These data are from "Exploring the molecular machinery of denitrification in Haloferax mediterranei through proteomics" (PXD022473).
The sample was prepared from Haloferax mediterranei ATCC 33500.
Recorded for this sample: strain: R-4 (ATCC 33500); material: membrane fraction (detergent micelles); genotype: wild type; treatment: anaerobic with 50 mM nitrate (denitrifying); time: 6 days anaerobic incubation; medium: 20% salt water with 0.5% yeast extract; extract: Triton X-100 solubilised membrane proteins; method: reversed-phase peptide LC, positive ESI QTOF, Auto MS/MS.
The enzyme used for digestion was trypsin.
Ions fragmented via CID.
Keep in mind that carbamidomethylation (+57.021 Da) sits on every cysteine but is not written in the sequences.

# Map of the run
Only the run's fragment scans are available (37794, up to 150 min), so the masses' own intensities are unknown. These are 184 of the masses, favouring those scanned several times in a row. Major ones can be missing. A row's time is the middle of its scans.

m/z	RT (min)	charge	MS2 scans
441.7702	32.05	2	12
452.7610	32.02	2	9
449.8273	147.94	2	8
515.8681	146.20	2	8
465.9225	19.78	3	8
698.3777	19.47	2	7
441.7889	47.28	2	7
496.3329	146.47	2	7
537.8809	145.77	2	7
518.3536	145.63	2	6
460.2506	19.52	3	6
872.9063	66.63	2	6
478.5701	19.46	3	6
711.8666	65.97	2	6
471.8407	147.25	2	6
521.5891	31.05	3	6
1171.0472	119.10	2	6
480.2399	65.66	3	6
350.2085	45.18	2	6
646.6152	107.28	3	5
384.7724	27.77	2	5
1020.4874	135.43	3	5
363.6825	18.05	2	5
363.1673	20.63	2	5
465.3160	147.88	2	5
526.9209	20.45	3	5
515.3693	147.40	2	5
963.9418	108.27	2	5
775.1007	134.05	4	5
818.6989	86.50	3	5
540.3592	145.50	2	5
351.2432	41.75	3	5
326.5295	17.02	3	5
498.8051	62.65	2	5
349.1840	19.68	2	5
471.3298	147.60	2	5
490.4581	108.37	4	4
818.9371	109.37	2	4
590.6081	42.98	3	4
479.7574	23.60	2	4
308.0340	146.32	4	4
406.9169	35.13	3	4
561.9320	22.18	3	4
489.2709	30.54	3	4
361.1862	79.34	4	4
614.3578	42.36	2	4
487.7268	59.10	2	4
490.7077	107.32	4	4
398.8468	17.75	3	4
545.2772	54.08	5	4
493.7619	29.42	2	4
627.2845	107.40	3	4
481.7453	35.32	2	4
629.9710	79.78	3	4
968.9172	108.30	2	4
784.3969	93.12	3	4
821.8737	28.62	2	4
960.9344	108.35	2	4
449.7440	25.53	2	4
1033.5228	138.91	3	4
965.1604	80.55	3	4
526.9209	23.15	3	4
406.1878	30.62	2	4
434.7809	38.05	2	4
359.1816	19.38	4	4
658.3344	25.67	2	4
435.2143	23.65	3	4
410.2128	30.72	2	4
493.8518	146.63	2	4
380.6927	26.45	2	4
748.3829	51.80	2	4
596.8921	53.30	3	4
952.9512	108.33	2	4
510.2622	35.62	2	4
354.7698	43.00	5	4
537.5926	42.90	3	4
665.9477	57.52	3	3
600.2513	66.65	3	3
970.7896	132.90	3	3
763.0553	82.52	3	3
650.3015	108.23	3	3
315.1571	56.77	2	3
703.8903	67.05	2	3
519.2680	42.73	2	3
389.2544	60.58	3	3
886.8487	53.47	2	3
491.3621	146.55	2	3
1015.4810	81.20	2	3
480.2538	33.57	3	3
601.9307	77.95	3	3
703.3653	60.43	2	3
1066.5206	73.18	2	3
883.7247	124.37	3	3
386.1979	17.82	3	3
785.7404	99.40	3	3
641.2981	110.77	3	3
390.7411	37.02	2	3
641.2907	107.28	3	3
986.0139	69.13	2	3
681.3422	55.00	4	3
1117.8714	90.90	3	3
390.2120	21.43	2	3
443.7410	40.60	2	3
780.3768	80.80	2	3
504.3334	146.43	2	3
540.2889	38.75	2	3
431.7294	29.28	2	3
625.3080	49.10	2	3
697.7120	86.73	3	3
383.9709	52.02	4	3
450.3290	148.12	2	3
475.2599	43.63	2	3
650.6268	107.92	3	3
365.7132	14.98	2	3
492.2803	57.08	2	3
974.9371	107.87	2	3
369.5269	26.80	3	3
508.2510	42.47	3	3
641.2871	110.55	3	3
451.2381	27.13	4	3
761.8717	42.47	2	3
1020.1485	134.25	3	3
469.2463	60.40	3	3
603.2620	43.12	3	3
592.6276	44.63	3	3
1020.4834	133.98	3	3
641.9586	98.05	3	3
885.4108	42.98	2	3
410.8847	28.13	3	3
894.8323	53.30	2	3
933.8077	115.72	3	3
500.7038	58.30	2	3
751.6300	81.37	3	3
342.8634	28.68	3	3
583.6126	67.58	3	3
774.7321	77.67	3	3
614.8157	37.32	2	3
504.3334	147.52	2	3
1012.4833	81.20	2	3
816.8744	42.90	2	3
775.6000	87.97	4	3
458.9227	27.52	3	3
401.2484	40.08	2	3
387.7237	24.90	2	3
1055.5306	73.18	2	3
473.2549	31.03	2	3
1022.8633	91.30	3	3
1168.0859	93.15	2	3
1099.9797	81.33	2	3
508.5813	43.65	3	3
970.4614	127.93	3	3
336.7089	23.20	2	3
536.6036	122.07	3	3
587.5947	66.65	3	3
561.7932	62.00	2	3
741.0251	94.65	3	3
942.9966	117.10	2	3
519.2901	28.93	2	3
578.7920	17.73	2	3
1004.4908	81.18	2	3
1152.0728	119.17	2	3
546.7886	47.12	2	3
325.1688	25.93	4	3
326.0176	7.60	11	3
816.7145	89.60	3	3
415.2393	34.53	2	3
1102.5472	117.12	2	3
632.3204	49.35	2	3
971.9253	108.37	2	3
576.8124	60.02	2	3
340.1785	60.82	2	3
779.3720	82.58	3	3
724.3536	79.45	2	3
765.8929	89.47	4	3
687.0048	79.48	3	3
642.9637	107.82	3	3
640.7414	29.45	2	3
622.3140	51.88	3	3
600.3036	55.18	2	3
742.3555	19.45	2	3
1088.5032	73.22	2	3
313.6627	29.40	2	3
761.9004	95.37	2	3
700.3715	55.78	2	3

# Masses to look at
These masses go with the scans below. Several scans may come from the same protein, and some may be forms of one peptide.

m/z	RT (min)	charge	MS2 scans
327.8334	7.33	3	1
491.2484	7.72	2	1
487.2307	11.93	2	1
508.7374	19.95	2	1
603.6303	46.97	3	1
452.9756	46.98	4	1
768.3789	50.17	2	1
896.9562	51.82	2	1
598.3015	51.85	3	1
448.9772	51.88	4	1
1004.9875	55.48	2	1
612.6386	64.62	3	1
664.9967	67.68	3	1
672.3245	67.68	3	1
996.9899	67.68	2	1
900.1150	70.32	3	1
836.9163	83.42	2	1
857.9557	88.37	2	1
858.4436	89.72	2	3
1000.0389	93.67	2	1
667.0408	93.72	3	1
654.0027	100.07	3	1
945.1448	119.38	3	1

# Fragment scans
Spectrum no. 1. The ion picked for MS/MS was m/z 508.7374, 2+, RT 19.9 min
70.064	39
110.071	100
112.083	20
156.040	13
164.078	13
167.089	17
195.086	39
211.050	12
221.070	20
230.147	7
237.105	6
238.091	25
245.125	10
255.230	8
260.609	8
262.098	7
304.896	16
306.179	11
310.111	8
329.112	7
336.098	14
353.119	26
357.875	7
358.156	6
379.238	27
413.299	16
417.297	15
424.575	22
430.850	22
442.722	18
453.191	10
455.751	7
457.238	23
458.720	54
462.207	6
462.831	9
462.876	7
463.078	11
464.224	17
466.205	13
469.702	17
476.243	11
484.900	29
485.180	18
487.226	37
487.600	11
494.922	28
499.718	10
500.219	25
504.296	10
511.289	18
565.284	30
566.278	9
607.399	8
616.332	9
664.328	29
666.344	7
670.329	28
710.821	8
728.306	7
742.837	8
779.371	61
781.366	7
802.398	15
Plausible peptides:
* (+43.01)-GHDVTAMSR | more likely than not
Peak identities: {"Imm-H": 110.071, "y7": 779.371, "y8 2+": 458.720, "y5": 565.284, "b3": 353.119, "b2": 238.091, "p-NH3 2+": 500.219, "y4": 464.224, "p-H2O 2+": 499.718, "y2-NH3": 245.125}

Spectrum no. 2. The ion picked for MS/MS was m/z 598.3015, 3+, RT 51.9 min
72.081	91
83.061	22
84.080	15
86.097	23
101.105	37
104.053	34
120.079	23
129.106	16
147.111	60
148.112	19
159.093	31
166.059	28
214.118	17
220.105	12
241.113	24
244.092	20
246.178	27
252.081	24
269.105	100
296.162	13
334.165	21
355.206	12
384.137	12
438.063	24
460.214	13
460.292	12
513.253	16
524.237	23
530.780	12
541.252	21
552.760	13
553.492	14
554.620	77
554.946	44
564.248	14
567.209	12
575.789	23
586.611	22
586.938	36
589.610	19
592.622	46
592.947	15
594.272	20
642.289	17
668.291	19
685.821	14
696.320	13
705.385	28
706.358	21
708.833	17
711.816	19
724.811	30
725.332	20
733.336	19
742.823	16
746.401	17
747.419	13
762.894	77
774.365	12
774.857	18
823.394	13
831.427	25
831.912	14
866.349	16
Plausible peptides:
* MHDIVHWQGTENVVK | almost certain
Peak identities: {"b2": 269.105, "Imm-V": 72.081, "y13 2+": 762.894, "y14 3+": 554.620, "y1": 147.111, "p-NH3 3+": 592.622, "Imm-M": 104.053, "Imm-W": 159.093, "b12 2+": 724.811, "y12 2+": 705.385, "y2": 246.178, "y14 2+": 831.427, "a2": 241.113, "Imm-L/I": 86.097, "b8 2+": 524.237, "int. EN": 244.092, "b10-H2O 2+": 594.272, "b6": 733.336, "y7": 746.401, "int. NV": 214.118, "Imm-K-NH3": 84.080, "b7 2+": 460.214, "b9 2+": 552.760, "b13 2+": 774.365, "b3": 384.137, "y9 2+": 530.780}

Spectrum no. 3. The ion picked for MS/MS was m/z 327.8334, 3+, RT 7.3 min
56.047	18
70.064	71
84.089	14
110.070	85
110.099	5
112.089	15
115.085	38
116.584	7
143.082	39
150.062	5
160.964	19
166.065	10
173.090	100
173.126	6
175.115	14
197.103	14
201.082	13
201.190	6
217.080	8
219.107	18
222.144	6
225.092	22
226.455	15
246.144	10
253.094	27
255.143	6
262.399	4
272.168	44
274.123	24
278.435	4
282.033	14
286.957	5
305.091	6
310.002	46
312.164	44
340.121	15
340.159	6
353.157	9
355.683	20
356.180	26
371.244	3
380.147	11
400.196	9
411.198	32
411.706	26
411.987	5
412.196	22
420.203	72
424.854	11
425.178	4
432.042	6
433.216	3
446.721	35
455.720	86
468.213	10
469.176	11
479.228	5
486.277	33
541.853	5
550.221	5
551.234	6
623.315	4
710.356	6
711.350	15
Plausible peptides:
* AAESHDVPR | highly likely
Peak identities: {"y8 2+": 455.720, "Imm-H": 110.070, "y7 2+": 420.203, "Imm-P": 70.064, "y2": 272.168, "y5 2+": 312.164, "b2": 143.082, "a2": 115.085, "y8-H2O 2+": 446.721, "y7-H2O 2+": 411.198, "int. HD": 253.094, "y6 2+": 355.683, "int. SHD": 340.121, "int. ES": 217.080, "y2-NH3": 255.143, "y6": 710.356, "int. AESH": 425.178, "y5": 623.315, "y3": 371.244}

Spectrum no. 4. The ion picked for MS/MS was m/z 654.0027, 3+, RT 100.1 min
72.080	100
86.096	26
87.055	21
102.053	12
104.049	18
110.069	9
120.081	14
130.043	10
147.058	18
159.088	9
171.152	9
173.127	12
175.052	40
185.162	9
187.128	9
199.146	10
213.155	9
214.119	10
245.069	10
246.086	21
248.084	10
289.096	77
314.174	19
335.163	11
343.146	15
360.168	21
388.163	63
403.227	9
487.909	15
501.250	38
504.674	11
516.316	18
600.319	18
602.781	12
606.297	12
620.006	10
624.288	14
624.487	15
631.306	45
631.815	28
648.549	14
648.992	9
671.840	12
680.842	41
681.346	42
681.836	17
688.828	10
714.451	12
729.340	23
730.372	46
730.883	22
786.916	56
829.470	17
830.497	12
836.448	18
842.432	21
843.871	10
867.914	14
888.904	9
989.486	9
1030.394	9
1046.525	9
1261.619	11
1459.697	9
Plausible peptides:
* (+43.01)-MNVLVVGGTGFIGSHLCR | highly likely
Peak identities: {"Imm-V": 72.080, "b2": 289.096, "b3": 388.163, "y15 2+": 786.916, "y14 2+": 730.372, "y12 2+": 631.306, "y13 2+ M+1": 681.346, "y13 2+": 680.842, "b1": 175.052, "b4": 501.250, "Imm-L/I": 86.096, "y6": 729.340, "a3": 360.168, "y7": 842.432, "Imm-N": 87.055, "y16 2+": 836.448, "b5": 600.319, "a1": 147.058, "Imm-F": 120.081, "y13-H2O 2+": 671.840, "y12": 1261.619, "int. NV": 214.119, "y8": 989.486, "Imm-H": 110.069, "y9": 1046.525}

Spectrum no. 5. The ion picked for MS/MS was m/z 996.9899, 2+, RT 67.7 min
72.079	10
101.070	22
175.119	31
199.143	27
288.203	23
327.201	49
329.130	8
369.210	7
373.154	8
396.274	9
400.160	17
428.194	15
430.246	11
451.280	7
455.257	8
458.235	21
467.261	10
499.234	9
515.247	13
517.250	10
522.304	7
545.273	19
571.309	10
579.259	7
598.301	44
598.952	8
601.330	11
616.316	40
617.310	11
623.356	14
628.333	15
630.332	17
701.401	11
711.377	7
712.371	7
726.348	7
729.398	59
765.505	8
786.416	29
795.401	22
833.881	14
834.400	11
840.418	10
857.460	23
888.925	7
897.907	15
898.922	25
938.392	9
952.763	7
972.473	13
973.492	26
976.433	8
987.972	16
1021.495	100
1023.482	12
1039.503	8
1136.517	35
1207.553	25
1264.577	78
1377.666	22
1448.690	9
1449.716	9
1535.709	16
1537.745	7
Plausible peptides:
* VVQMSALGADPEGDTAYIR | almost certain
Peak identities: {"y9": 1021.495, "y12": 1264.577, "b7": 729.398, "b3": 327.201, "b6-H2O": 598.301, "b6": 616.316, "y10": 1136.517, "y1": 175.119, "b8": 786.416, "b2": 199.143, "y11": 1207.553, "b9": 857.460, "y2": 288.203, "y7": 795.401, "y13": 1377.666, "Imm-Q": 101.070, "b4": 458.235, "b5": 545.273, "p-H2O 2+": 987.972, "y15": 1535.709, "y17 2+": 897.907, "y5": 623.356, "y16 2+": 833.881, "b10": 972.473, "a4": 430.246, "a7": 701.401, "b9-NH3": 840.418, "Imm-V": 72.079, "y14": 1448.690, "b7-H2O": 711.377, "y17-H2O 2+": 888.925, "y4": 522.304, "b7-NH3": 712.371}

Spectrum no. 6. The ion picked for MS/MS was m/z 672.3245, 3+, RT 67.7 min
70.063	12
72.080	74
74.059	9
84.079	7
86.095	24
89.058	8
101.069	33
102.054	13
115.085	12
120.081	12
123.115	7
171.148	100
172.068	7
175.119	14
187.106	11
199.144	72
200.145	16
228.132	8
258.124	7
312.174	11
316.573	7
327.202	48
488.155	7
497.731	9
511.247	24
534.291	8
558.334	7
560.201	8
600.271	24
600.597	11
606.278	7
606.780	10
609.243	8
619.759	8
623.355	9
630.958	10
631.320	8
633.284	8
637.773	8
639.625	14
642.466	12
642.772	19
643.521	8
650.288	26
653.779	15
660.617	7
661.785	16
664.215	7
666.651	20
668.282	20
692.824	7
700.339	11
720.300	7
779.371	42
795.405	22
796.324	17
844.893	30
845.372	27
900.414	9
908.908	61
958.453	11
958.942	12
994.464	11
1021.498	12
Against scan 5, the neutral mass is about 21.99 Da heavier. Shared peaks include that scan's b2, b3, y1, y5, y7 and y9. Shifted by that mass, divided by the ion's charge: that scan's b10 to 994.464, y16 2+ to 844.893, y17 2+ to 908.908.
Plausible peptides:
* VVQMSALGADPEGDTAYIR plus a sodium ion in place of a proton (+21.982 Da), site not determined | highly likely
Peak identities: {"a2": 171.148, "Imm-V": 72.080, "b2": 199.144, "y17 2+": 908.908, "b3": 327.202, "y15 2+": 779.371, "y16 2+": 844.893, "y9 2+": 511.247, "Imm-L/I": 86.095, "y7": 795.405, "p-NH3 3+": 666.651, "b2 M+1": 200.145, "y1": 175.119, "Imm-E": 102.054, "y9": 1021.498, "Imm-P": 70.063, "b10": 994.464, "y13 2+": 700.339, "y5 2+": 312.174, "y18 2+": 958.453, "y11-H2O 2+ M+1": 606.780, "y17-NH3 2+": 900.414, "y5": 623.355, "y11-H2O 2+": 606.278}

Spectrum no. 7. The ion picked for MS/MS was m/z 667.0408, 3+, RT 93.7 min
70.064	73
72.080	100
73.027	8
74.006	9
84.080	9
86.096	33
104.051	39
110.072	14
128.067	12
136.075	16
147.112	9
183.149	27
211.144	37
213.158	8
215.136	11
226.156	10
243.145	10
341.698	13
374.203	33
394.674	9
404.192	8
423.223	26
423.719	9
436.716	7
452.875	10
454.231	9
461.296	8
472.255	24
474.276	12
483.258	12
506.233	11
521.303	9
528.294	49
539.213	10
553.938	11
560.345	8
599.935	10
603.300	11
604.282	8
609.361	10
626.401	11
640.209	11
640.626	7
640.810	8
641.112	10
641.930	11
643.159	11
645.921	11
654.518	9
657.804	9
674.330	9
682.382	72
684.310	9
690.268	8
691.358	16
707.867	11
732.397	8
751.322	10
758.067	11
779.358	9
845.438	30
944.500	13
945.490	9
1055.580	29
Plausible peptides:
* LK(+43.01)GMFAPGVPLYPLPGNGK | less likely
Peak identities: {"Imm-V": 72.080, "Imm-P": 70.064, "y7": 682.382, "y10 2+": 528.294, "Imm-M": 104.051, "int. PL": 211.144, "Imm-L/I": 86.096, "b8": 845.438, "y10": 1055.580, "int. PL-CO": 183.149, "b8 2+": 423.223, "y5": 472.255, "Imm-Y": 136.075, "b6": 691.358, "y7 2+": 341.698, "b9": 944.500, "b13 2+": 707.867, "b5-NH3": 603.300, "y1": 147.112, "b6-NH3": 674.330, "Imm-K-NH3": 84.080}

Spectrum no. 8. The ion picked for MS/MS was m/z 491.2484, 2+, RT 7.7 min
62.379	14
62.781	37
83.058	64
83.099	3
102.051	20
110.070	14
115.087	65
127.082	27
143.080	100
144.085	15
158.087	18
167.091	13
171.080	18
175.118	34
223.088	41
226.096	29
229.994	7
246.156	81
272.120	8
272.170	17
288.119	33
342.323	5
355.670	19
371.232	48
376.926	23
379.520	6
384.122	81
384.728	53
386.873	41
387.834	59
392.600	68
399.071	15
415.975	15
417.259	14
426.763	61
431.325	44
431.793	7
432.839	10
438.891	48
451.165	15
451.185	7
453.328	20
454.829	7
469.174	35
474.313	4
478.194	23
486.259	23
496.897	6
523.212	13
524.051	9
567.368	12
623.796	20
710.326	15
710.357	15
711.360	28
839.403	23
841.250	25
Same neutral mass as scan 3, at another charge and at about the same time. Shared peaks include scan 3's b2, y2 and y6.
Plausible peptides:
* AAESHDVPR | highly likely
Peak identities: {"b2": 143.080, "a2": 115.087, "y3": 371.232, "y1": 175.118, "b5-H2O": 478.194, "y4": 486.259, "y7": 839.403, "y2": 272.170, "b2 M+1": 144.085, "y6": 710.357, "Imm-H": 110.070, "b3": 272.120}

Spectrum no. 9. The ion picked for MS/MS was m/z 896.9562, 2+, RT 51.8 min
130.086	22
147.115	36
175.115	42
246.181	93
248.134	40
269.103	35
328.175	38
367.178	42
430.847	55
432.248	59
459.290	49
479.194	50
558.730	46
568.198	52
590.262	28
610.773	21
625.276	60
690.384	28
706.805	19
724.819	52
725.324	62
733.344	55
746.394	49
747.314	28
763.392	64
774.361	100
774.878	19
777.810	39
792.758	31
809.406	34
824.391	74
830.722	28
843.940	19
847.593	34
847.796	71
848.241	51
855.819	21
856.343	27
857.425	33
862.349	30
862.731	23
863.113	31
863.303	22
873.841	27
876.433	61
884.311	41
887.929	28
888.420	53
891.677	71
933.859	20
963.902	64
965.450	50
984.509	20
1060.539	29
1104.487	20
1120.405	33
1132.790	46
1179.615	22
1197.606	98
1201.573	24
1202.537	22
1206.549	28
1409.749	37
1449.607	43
Same neutral mass as scan 2, in a different charge state and at about the same time. Shared peaks include that scan's b2, b6, b12 2+, b13 2+, y1, y2 and y7.
Plausible peptides:
* MHDIVHWQGTENVVK | highly likely
Peak identities: {"b13 2+": 774.361, "y10": 1197.606, "y2": 246.181, "b12 2+ M+1": 725.324, "b6": 733.344, "p-NH3 2+": 888.420, "b12 2+": 724.819, "y7": 746.394, "y4": 459.290, "y12": 1409.749, "y1": 147.115, "b2": 269.103, "y8-NH3": 857.425, "y9": 1060.539, "p-H2O 2+": 887.929, "y1-NH3": 130.086, "b9": 1104.487}

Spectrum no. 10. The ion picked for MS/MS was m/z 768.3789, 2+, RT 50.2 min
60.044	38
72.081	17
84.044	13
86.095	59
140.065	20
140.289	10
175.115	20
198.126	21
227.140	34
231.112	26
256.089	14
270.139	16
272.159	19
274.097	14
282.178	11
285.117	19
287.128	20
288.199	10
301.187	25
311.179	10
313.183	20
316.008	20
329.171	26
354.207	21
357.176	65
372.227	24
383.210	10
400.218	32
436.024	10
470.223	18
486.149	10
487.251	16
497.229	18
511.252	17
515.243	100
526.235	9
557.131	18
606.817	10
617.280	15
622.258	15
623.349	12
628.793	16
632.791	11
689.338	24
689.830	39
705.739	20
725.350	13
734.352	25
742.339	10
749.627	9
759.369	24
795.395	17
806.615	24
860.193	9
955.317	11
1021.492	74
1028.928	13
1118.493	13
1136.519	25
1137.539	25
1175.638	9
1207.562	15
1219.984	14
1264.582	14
Relative to scan 5, the neutral mass is about 457.22 Da lighter. The peaks in common include scan 5's y1, y2, y5, y7, y9, y10, y11 and y12. Shifted by that mass: that scan's b10 to 515.243 (b6 here).
Plausible peptides:
* SALGADPEGDTAYIR | almost certain
Peak identities: {"b6": 515.243, "y9": 1021.492, "int. LGAD": 357.176, "Imm-L/I": 86.095, "a1": 60.044, "b5": 400.218, "y10": 1136.519, "y13 2+": 689.338, "p-H2O 2+": 759.369, "y1": 175.115, "b3": 272.159, "b6-H2O": 497.229, "y7": 795.395, "y9 2+": 511.252, "a6": 487.251, "y11": 1207.562, "y12": 1264.582, "y10-H2O": 1118.493, "Imm-E-H2O": 84.044, "y5": 623.349, "y12 2+": 632.791, "y2": 288.199}

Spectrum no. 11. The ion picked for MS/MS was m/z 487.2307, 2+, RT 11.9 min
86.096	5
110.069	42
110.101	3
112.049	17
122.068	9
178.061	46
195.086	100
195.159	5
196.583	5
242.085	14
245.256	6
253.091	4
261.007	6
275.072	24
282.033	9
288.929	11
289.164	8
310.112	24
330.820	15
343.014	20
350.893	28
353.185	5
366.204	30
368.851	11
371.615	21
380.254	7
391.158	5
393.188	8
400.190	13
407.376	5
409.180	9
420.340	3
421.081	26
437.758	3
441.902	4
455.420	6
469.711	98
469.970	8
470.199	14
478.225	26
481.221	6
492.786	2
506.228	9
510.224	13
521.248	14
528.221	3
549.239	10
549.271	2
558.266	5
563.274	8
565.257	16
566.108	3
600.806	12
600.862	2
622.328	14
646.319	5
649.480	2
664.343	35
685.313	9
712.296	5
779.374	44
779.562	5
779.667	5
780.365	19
Plausible peptides:
* GHDVTAMSR | almost certain
Peak identities: {"b2": 195.086, "y7": 779.374, "Imm-H": 110.069, "y6": 664.343, "p-H2O 2+": 478.225, "b3": 310.112, "b5": 510.224, "b4": 409.180, "y3": 393.188, "b7": 712.296, "y6-H2O": 646.319, "b8-H2O 2+": 391.158}

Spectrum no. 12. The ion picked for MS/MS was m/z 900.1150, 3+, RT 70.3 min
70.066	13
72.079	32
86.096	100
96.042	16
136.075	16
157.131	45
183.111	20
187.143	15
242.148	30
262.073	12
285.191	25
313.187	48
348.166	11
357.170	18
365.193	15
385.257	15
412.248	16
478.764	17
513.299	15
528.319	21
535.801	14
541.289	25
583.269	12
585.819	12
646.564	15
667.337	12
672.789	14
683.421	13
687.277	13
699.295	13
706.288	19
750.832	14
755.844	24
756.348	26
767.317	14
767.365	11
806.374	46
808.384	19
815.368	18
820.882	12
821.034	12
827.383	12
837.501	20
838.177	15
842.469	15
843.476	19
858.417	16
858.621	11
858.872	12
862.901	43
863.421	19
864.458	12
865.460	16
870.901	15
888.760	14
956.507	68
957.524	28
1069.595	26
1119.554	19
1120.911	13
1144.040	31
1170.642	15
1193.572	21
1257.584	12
Plausible peptides:
* LAGAVEGDEHVGETYTIGGPENLTLR | highly likely
Peak identities: {"Imm-L/I": 86.096, "y9": 956.507, "b4": 313.187, "b16-H2O 2+": 806.374, "a2": 157.131, "b17-H2O 2+": 862.901, "Imm-V": 72.079, "y21 2+": 1144.040, "b3": 242.148, "b15-H2O 2+ M+1": 756.348, "y10": 1069.595, "a4": 285.191, "b6": 541.289, "b15-H2O 2+": 755.844, "y22 2+": 1193.572, "b16 2+": 815.368, "y9 2+": 478.764, "b5": 412.248, "Imm-Y": 136.075, "a6": 513.299, "y7": 842.469, "y11": 1170.642, "Imm-P": 70.066, "y11 2+": 585.819, "y24 2+": 1257.584}

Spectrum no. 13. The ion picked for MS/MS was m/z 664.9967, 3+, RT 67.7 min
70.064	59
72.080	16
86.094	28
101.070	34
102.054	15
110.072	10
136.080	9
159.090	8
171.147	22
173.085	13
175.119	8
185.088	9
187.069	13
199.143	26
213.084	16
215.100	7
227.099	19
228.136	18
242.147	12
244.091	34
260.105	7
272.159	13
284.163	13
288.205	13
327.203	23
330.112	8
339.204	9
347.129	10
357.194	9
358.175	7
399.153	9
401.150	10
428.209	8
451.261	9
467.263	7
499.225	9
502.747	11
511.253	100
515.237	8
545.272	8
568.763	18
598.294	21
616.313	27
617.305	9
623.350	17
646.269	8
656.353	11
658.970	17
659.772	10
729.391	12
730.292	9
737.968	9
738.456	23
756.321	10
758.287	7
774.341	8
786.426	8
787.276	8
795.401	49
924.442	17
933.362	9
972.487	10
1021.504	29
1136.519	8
The same neutral mass as scan 5, in a different charge state and at about the same time. Recurring here: scan 5's b8, b10, y1, y2, y5, y7, y9 and y10.
Plausible peptides:
* VVQMSALGADPEGDTAYIR | almost certain
Peak identities: {"y9 2+": 511.253, "Imm-P": 70.064, "y7": 795.401, "Imm-Q": 101.070, "int. GAD": 244.091, "y9": 1021.504, "Imm-L/I": 86.094, "b6": 616.313, "b2": 199.143, "b3": 327.203, "a2": 171.147, "b6-H2O": 598.294, "y10 2+": 568.763, "int. VQ": 228.136, "y5": 623.350, "y8": 924.442, "Imm-V": 72.080, "Imm-E": 102.054, "y2": 288.205, "int. SAL": 272.159, "b7": 729.391, "y9-NH3 2+": 502.747, "b10": 972.487, "y3": 451.261, "int. DPEG": 399.153, "b5": 545.272, "y1": 175.119, "y10": 1136.519, "b8": 786.426, "int. QM": 260.105}

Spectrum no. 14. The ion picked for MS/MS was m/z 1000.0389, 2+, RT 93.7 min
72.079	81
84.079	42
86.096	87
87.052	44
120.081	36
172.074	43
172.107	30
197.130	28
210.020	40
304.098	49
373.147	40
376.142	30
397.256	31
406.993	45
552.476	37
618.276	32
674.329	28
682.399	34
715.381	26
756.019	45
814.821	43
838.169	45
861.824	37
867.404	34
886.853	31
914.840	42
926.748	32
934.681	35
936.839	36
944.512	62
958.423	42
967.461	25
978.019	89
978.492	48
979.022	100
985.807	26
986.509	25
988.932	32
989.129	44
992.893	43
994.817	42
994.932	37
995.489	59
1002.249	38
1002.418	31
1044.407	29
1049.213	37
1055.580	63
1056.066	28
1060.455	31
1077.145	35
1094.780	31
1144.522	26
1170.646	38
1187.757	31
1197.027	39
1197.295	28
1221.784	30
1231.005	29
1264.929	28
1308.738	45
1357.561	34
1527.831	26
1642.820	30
Plausible peptides: no confident match

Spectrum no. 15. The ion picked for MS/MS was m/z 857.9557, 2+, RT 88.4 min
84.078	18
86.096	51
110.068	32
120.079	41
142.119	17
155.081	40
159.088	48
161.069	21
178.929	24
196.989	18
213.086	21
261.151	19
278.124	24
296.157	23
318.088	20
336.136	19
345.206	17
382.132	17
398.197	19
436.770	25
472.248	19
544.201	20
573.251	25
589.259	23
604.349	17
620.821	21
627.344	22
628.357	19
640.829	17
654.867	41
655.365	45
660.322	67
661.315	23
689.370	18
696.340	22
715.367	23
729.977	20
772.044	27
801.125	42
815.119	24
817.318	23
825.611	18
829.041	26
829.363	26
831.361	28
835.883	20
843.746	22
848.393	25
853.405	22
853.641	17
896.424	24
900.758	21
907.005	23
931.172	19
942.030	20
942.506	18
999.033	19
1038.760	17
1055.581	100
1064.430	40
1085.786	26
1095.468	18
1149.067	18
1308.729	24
Plausible peptides:
* GMFAPGVPLYPLPGNGK | highly likely
Peak identities: {"y10": 1055.581, "b7": 660.322, "Imm-L/I": 86.096, "y13 2+ M+1": 655.365, "Imm-F": 120.079, "y13 2+": 654.867, "y13": 1308.729, "int. PGVPLY": 627.344, "y5": 472.248, "b3": 336.136}

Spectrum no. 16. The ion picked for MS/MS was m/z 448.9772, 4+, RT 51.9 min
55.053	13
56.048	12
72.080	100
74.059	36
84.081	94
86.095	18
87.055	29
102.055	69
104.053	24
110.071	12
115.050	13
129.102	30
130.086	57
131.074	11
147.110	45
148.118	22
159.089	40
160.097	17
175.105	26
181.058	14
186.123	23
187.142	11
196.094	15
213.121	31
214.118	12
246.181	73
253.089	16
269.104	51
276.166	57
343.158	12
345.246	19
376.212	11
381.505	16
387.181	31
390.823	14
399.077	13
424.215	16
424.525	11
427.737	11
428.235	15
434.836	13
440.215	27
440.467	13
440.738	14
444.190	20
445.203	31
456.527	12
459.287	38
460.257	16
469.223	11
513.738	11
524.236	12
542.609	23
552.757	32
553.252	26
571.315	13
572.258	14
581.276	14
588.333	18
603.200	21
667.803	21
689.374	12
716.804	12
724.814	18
Same neutral mass as scan 2, at another charge and at about the same time. Recurring here: scan 2's b2, b8 2+, b9 2+, b12 2+, y1 and y2.
Plausible peptides:
* MHDIVHWQGTENVVK | almost certain
Peak identities: {"Imm-V": 72.080, "Imm-K-NH3": 84.081, "y2": 246.181, "Imm-E": 102.055, "y1-NH3": 130.086, "b2": 269.104, "y1": 147.110, "Imm-W": 159.089, "y4": 459.287, "y1 2+": 74.059, "b9 2+": 552.757, "y1-H2O": 129.102, "Imm-N": 87.055, "Imm-M": 104.053, "int. NV-CO": 186.123, "b11 2+": 667.803, "y3": 345.246, "y5": 588.333, "Imm-L/I": 86.095, "b12 2+": 724.814, "int. HD": 253.089, "y5-NH3": 571.315, "b8 2+": 524.236, "int. ENV": 343.158, "Imm-H": 110.071, "y6": 689.374, "int. NV": 214.118}

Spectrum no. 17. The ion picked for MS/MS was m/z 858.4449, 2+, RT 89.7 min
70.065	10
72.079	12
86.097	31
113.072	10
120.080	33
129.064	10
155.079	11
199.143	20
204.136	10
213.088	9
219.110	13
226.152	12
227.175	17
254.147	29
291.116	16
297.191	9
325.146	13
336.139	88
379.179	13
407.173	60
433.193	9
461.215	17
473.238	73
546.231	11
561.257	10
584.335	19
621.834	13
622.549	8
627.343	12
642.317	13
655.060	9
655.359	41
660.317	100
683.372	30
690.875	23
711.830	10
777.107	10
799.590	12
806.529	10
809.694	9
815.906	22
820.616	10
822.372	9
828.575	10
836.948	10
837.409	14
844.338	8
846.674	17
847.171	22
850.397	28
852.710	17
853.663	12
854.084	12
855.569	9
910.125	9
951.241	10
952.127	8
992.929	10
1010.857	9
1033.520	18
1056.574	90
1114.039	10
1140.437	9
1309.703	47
Relative to scan 15, the neutral mass is about 0.98 Da heavier. The peaks in common include scan 15's b3 and b7. Shifted by that mass, divided by the ion's charge: that scan's y5 to 473.238, y10 to 1056.574, y13 to 1309.703, y13 2+ to 655.359.
Plausible peptides:
* GMFAPGVPLYPLPGN(+0.98)GK | more likely than not
Peak identities: {"b7": 660.317, "y10": 1056.574, "b3": 336.139, "y5": 473.238, "b4": 407.173, "y13": 1309.703, "y13 2+": 655.359, "Imm-F": 120.080, "Imm-L/I": 86.097, "y7": 683.372, "y14 2+": 690.875, "b10": 1033.520, "a4": 379.179, "b7-H2O": 642.317, "Imm-V": 72.079, "Imm-P": 70.065, "y2": 204.136, "b6": 561.257}

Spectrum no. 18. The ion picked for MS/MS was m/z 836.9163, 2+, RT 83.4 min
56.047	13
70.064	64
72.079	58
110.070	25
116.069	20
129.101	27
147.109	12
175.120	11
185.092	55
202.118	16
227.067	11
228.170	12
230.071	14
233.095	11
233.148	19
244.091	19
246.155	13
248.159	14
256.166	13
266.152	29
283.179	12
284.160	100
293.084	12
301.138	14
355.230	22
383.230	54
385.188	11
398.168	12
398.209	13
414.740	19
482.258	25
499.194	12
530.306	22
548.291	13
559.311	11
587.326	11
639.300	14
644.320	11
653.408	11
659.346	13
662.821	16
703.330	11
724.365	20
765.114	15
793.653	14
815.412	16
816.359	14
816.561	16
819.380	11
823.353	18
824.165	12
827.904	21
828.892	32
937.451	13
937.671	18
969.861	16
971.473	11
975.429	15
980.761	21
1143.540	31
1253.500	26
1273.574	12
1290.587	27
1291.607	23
Plausible peptides:
* PSVVFGDGGEFVSFTK | almost certain
Peak identities: {"b3": 284.160, "Imm-P": 70.064, "Imm-V": 72.079, "b2": 185.092, "b4": 383.230, "y11": 1143.540, "b3-H2O": 266.152, "y12": 1290.587, "y1-H2O": 129.101, "y4": 482.258, "b5": 530.306, "p-H2O 2+": 827.904, "int. GGE": 244.091, "y2": 248.159, "a3": 256.166, "y12-NH3": 1273.574, "b6": 587.326, "y9": 971.473}

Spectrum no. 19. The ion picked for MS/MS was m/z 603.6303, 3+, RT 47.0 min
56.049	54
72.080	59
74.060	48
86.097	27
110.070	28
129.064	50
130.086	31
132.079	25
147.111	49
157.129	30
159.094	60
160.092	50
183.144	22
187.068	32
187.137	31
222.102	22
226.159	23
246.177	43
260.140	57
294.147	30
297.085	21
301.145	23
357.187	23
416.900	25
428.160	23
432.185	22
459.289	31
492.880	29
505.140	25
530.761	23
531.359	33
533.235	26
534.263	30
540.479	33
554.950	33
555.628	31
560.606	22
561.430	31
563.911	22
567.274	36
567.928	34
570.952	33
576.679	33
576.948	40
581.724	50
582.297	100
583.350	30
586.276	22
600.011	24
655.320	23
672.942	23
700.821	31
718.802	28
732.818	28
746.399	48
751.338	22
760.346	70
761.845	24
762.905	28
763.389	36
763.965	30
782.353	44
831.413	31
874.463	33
Against scan 9, the neutral mass is about 15.97 Da heavier. Shared peaks include scan 9's y1, y2, y4 and y7. Moved by the same mass, divided by the ion's charge: that scan's b12 2+ to 732.818, b13 2+ to 782.353.
Plausible peptides:
* M(+15.99)HDIVHWQGTENVVK | almost certain
Peak identities: {"p-CH4SO 3+": 582.297, "Imm-W": 159.094, "Imm-V": 72.080, "y1": 147.111, "y7": 746.399, "y1 2+": 74.060, "b13 2+": 782.353, "y2": 246.177, "y8": 874.463, "y14 2+": 831.413, "y1-NH3": 130.086, "y4": 459.289, "b12 2+": 732.818, "Imm-H": 110.070, "y13 2+": 762.905, "Imm-L/I": 86.097}

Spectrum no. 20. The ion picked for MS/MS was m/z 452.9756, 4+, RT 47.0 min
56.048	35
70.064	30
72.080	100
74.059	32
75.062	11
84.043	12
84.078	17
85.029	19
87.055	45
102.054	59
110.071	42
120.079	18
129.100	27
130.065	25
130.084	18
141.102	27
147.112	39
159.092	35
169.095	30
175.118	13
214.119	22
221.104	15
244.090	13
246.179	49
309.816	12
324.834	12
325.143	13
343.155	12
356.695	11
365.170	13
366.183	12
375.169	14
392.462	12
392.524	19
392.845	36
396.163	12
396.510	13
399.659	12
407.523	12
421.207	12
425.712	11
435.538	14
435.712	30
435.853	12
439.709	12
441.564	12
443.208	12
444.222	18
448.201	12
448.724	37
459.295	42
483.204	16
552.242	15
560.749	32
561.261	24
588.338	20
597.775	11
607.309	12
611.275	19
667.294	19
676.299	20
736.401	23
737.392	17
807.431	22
The same neutral mass as scan 19, at another charge and at about the same time. The peaks in common include scan 19's y1, y1 2+, y2 and y4.
Plausible peptides:
* M(+15.99)HDIVHWQGTENVVK | highly likely
Peak identities: {"Imm-V": 72.080, "Imm-E": 102.054, "y2": 246.179, "Imm-N": 87.055, "Imm-H": 110.071, "y4": 459.295, "y1": 147.112, "Imm-W": 159.092, "y1 2+": 74.059, "b9 2+": 560.749, "y1-H2O": 129.100, "y5": 588.338, "b10 2+": 611.275, "y1-NH3": 130.084, "b2-CH4SO": 221.104, "b9-NH3 2+": 552.242, "b6 2+": 375.169, "Imm-E-H2O": 84.043}

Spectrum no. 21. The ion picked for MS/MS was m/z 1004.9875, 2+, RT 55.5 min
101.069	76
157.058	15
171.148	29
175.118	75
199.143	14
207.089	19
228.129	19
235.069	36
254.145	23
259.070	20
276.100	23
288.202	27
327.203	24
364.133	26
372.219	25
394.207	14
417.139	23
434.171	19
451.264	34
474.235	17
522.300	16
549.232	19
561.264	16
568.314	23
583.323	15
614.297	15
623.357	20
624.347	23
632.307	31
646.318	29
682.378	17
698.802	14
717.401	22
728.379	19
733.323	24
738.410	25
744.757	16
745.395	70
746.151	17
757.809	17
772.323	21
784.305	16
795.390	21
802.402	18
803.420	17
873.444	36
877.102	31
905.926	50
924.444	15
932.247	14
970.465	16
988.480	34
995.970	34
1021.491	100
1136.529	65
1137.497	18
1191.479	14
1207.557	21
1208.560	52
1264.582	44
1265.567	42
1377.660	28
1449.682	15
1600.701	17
Compared with scan 13, the neutral mass is about 15.99 Da heavier. Recurring here: scan 13's y1, y2, y3, y5, y7, y8, y9 and y10. Shifted by that mass: that scan's b5 to 561.264, b6 to 632.307, b7 to 745.395, b8 to 802.402, b10 to 988.480.
Plausible peptides:
* VVQM(+15.99)SALGADPEGDTAYIR | almost certain
Peak identities: {"y9": 1021.491, "Imm-Q": 101.069, "y1": 175.118, "b7": 745.395, "y10": 1136.529, "y17 2+": 905.926, "y12": 1264.582, "b9": 873.444, "y3": 451.264, "p-H2O 2+": 995.970, "b10": 988.480, "b6": 632.307, "a2": 171.148, "y13": 1377.660, "y2": 288.202, "b8-CH4SO": 738.410, "b3": 327.203, "int. QM(+15.99)": 276.100, "y11": 1207.557, "y7": 795.390, "y5": 623.357, "int. QM(+15.99)SA": 434.171, "b8": 802.402, "b4": 474.235, "y4": 522.300, "b10-H2O": 970.465, "b5": 561.264, "b6-H2O": 614.297, "y8": 924.444, "b2": 199.143}

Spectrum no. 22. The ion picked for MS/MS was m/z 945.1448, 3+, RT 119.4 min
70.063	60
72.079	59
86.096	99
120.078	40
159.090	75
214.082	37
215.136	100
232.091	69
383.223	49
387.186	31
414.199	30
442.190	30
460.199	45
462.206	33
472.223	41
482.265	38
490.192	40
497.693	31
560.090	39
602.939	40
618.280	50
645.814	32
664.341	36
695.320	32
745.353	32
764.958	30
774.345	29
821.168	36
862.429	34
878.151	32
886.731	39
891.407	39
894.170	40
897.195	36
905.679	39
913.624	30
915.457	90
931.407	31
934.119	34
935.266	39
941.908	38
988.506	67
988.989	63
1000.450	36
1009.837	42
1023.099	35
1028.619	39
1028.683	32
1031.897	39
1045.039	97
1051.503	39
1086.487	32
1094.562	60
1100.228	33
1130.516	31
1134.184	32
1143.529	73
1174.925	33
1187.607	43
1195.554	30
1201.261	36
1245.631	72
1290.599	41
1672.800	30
Relative to scan 18, this peptide measures about 1160.59 Da heavier. Recurring here: that scan's y4, y11 and y12.
Plausible peptides:
* SSGLDWVIFRPSVVFGDGGEFVSFTK | highly likely
Peak identities: {"Imm-L/I": 86.096, "y19 2+": 1045.039, "Imm-W": 159.090, "y11": 1143.529, "b3": 232.091, "y18 2+": 988.506, "b19 2+": 988.989, "y20 2+": 1094.562, "Imm-P": 70.063, "Imm-V": 72.079, "b5": 460.199, "y21 2+": 1187.607, "y12": 1290.599, "Imm-F": 120.078, "y4": 482.265, "b3-H2O": 214.082, "b12-H2O 2+": 664.341, "y12 2+": 645.814, "b7": 745.353, "y16": 1672.800, "b5-H2O": 442.190}

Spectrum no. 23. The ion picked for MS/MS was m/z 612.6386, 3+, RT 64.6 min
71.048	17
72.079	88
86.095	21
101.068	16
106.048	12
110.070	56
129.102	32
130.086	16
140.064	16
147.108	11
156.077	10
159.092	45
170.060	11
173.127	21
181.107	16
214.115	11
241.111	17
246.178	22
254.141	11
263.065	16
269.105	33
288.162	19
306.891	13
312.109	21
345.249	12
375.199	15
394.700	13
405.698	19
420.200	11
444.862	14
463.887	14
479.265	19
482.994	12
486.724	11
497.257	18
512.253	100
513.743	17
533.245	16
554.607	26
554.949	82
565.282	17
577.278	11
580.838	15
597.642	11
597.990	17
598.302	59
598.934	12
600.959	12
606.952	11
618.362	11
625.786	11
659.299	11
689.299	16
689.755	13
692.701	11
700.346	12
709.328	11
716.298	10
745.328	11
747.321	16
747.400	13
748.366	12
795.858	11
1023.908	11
Plausible peptides: no peptide assigned

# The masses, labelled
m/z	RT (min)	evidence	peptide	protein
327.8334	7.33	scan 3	AAESHDVPR	Complex I NDUFA9 subunit family protein (I3R6U0)
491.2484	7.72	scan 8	AAESHDVPR	Complex I NDUFA9 subunit family protein (I3R6U0)
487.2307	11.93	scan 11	GHDVTAMSR	Complex I NDUFA9 subunit family protein (I3R6U0)
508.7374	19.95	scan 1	(+43.01)-GHDVTAMSR (uncertain)	Complex I NDUFA9 subunit family protein (I3R6U0), if the peptide is right
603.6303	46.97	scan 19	M(+15.99)HDIVHWQGTENVVK	Complex I NDUFA9 subunit family protein (I3R6U0)
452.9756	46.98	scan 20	M(+15.99)HDIVHWQGTENVVK	Complex I NDUFA9 subunit family protein (I3R6U0)
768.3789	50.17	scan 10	SALGADPEGDTAYIR	Complex I NDUFA9 subunit family protein (I3R6U0)
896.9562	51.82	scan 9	MHDIVHWQGTENVVK	Complex I NDUFA9 subunit family protein (I3R6U0)
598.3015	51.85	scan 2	MHDIVHWQGTENVVK	Complex I NDUFA9 subunit family protein (I3R6U0)
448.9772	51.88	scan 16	MHDIVHWQGTENVVK	Complex I NDUFA9 subunit family protein (I3R6U0)
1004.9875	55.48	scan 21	VVQM(+15.99)SALGADPEGDTAYIR	Complex I NDUFA9 subunit family protein (I3R6U0)
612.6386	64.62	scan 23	not assigned	-
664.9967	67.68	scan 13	VVQMSALGADPEGDTAYIR	Complex I NDUFA9 subunit family protein (I3R6U0)
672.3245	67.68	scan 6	VVQMSALGADPEGDTAYIR and a sodium ion in place of a proton (+21.982 Da), position not fixed by the fragments	Complex I NDUFA9 subunit family protein (I3R6U0)
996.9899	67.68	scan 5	VVQMSALGADPEGDTAYIR	Complex I NDUFA9 subunit family protein (I3R6U0)
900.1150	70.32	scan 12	LAGAVEGDEHVGETYTIGGPENLTLR	Complex I NDUFA9 subunit family protein (I3R6U0)
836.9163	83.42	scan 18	PSVVFGDGGEFVSFTK	Complex I NDUFA9 subunit family protein (I3R6U0)
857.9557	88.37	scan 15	GMFAPGVPLYPLPGNGK	Complex I NDUFA9 subunit family protein (I3R6U0)
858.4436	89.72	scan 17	GMFAPGVPLYPLPGN(+0.98)GK (uncertain)	Complex I NDUFA9 subunit family protein (I3R6U0), if the peptide is right
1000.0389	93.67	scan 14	not assigned	-
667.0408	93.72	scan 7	LK(+43.01)GMFAPGVPLYPLPGNGK (only a guess)	Complex I NDUFA9 subunit family protein (I3R6U0), if the peptide is right
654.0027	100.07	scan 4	(+43.01)-MNVLVVGGTGFIGSHLCR	Complex I NDUFA9 subunit family protein (I3R6U0)
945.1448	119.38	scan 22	SSGLDWVIFRPSVVFGDGGEFVSFTK	Complex I NDUFA9 subunit family protein (I3R6U0)

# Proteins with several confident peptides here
- Scans 2, 3, 4, 5, 6, 8, 9, 10, 11, 12, 13, 15, 16, 18, 19, 20, 21 and 22: 10 peptides of Complex I NDUFA9 subunit family protein (HFX_2262, I3R6U0). These scans cover residues 1-18, 24-32, 84-126, 137-162, 166-182 and 197-222 of its 301 residues. Scans 1, 7 and 17 may belong here too.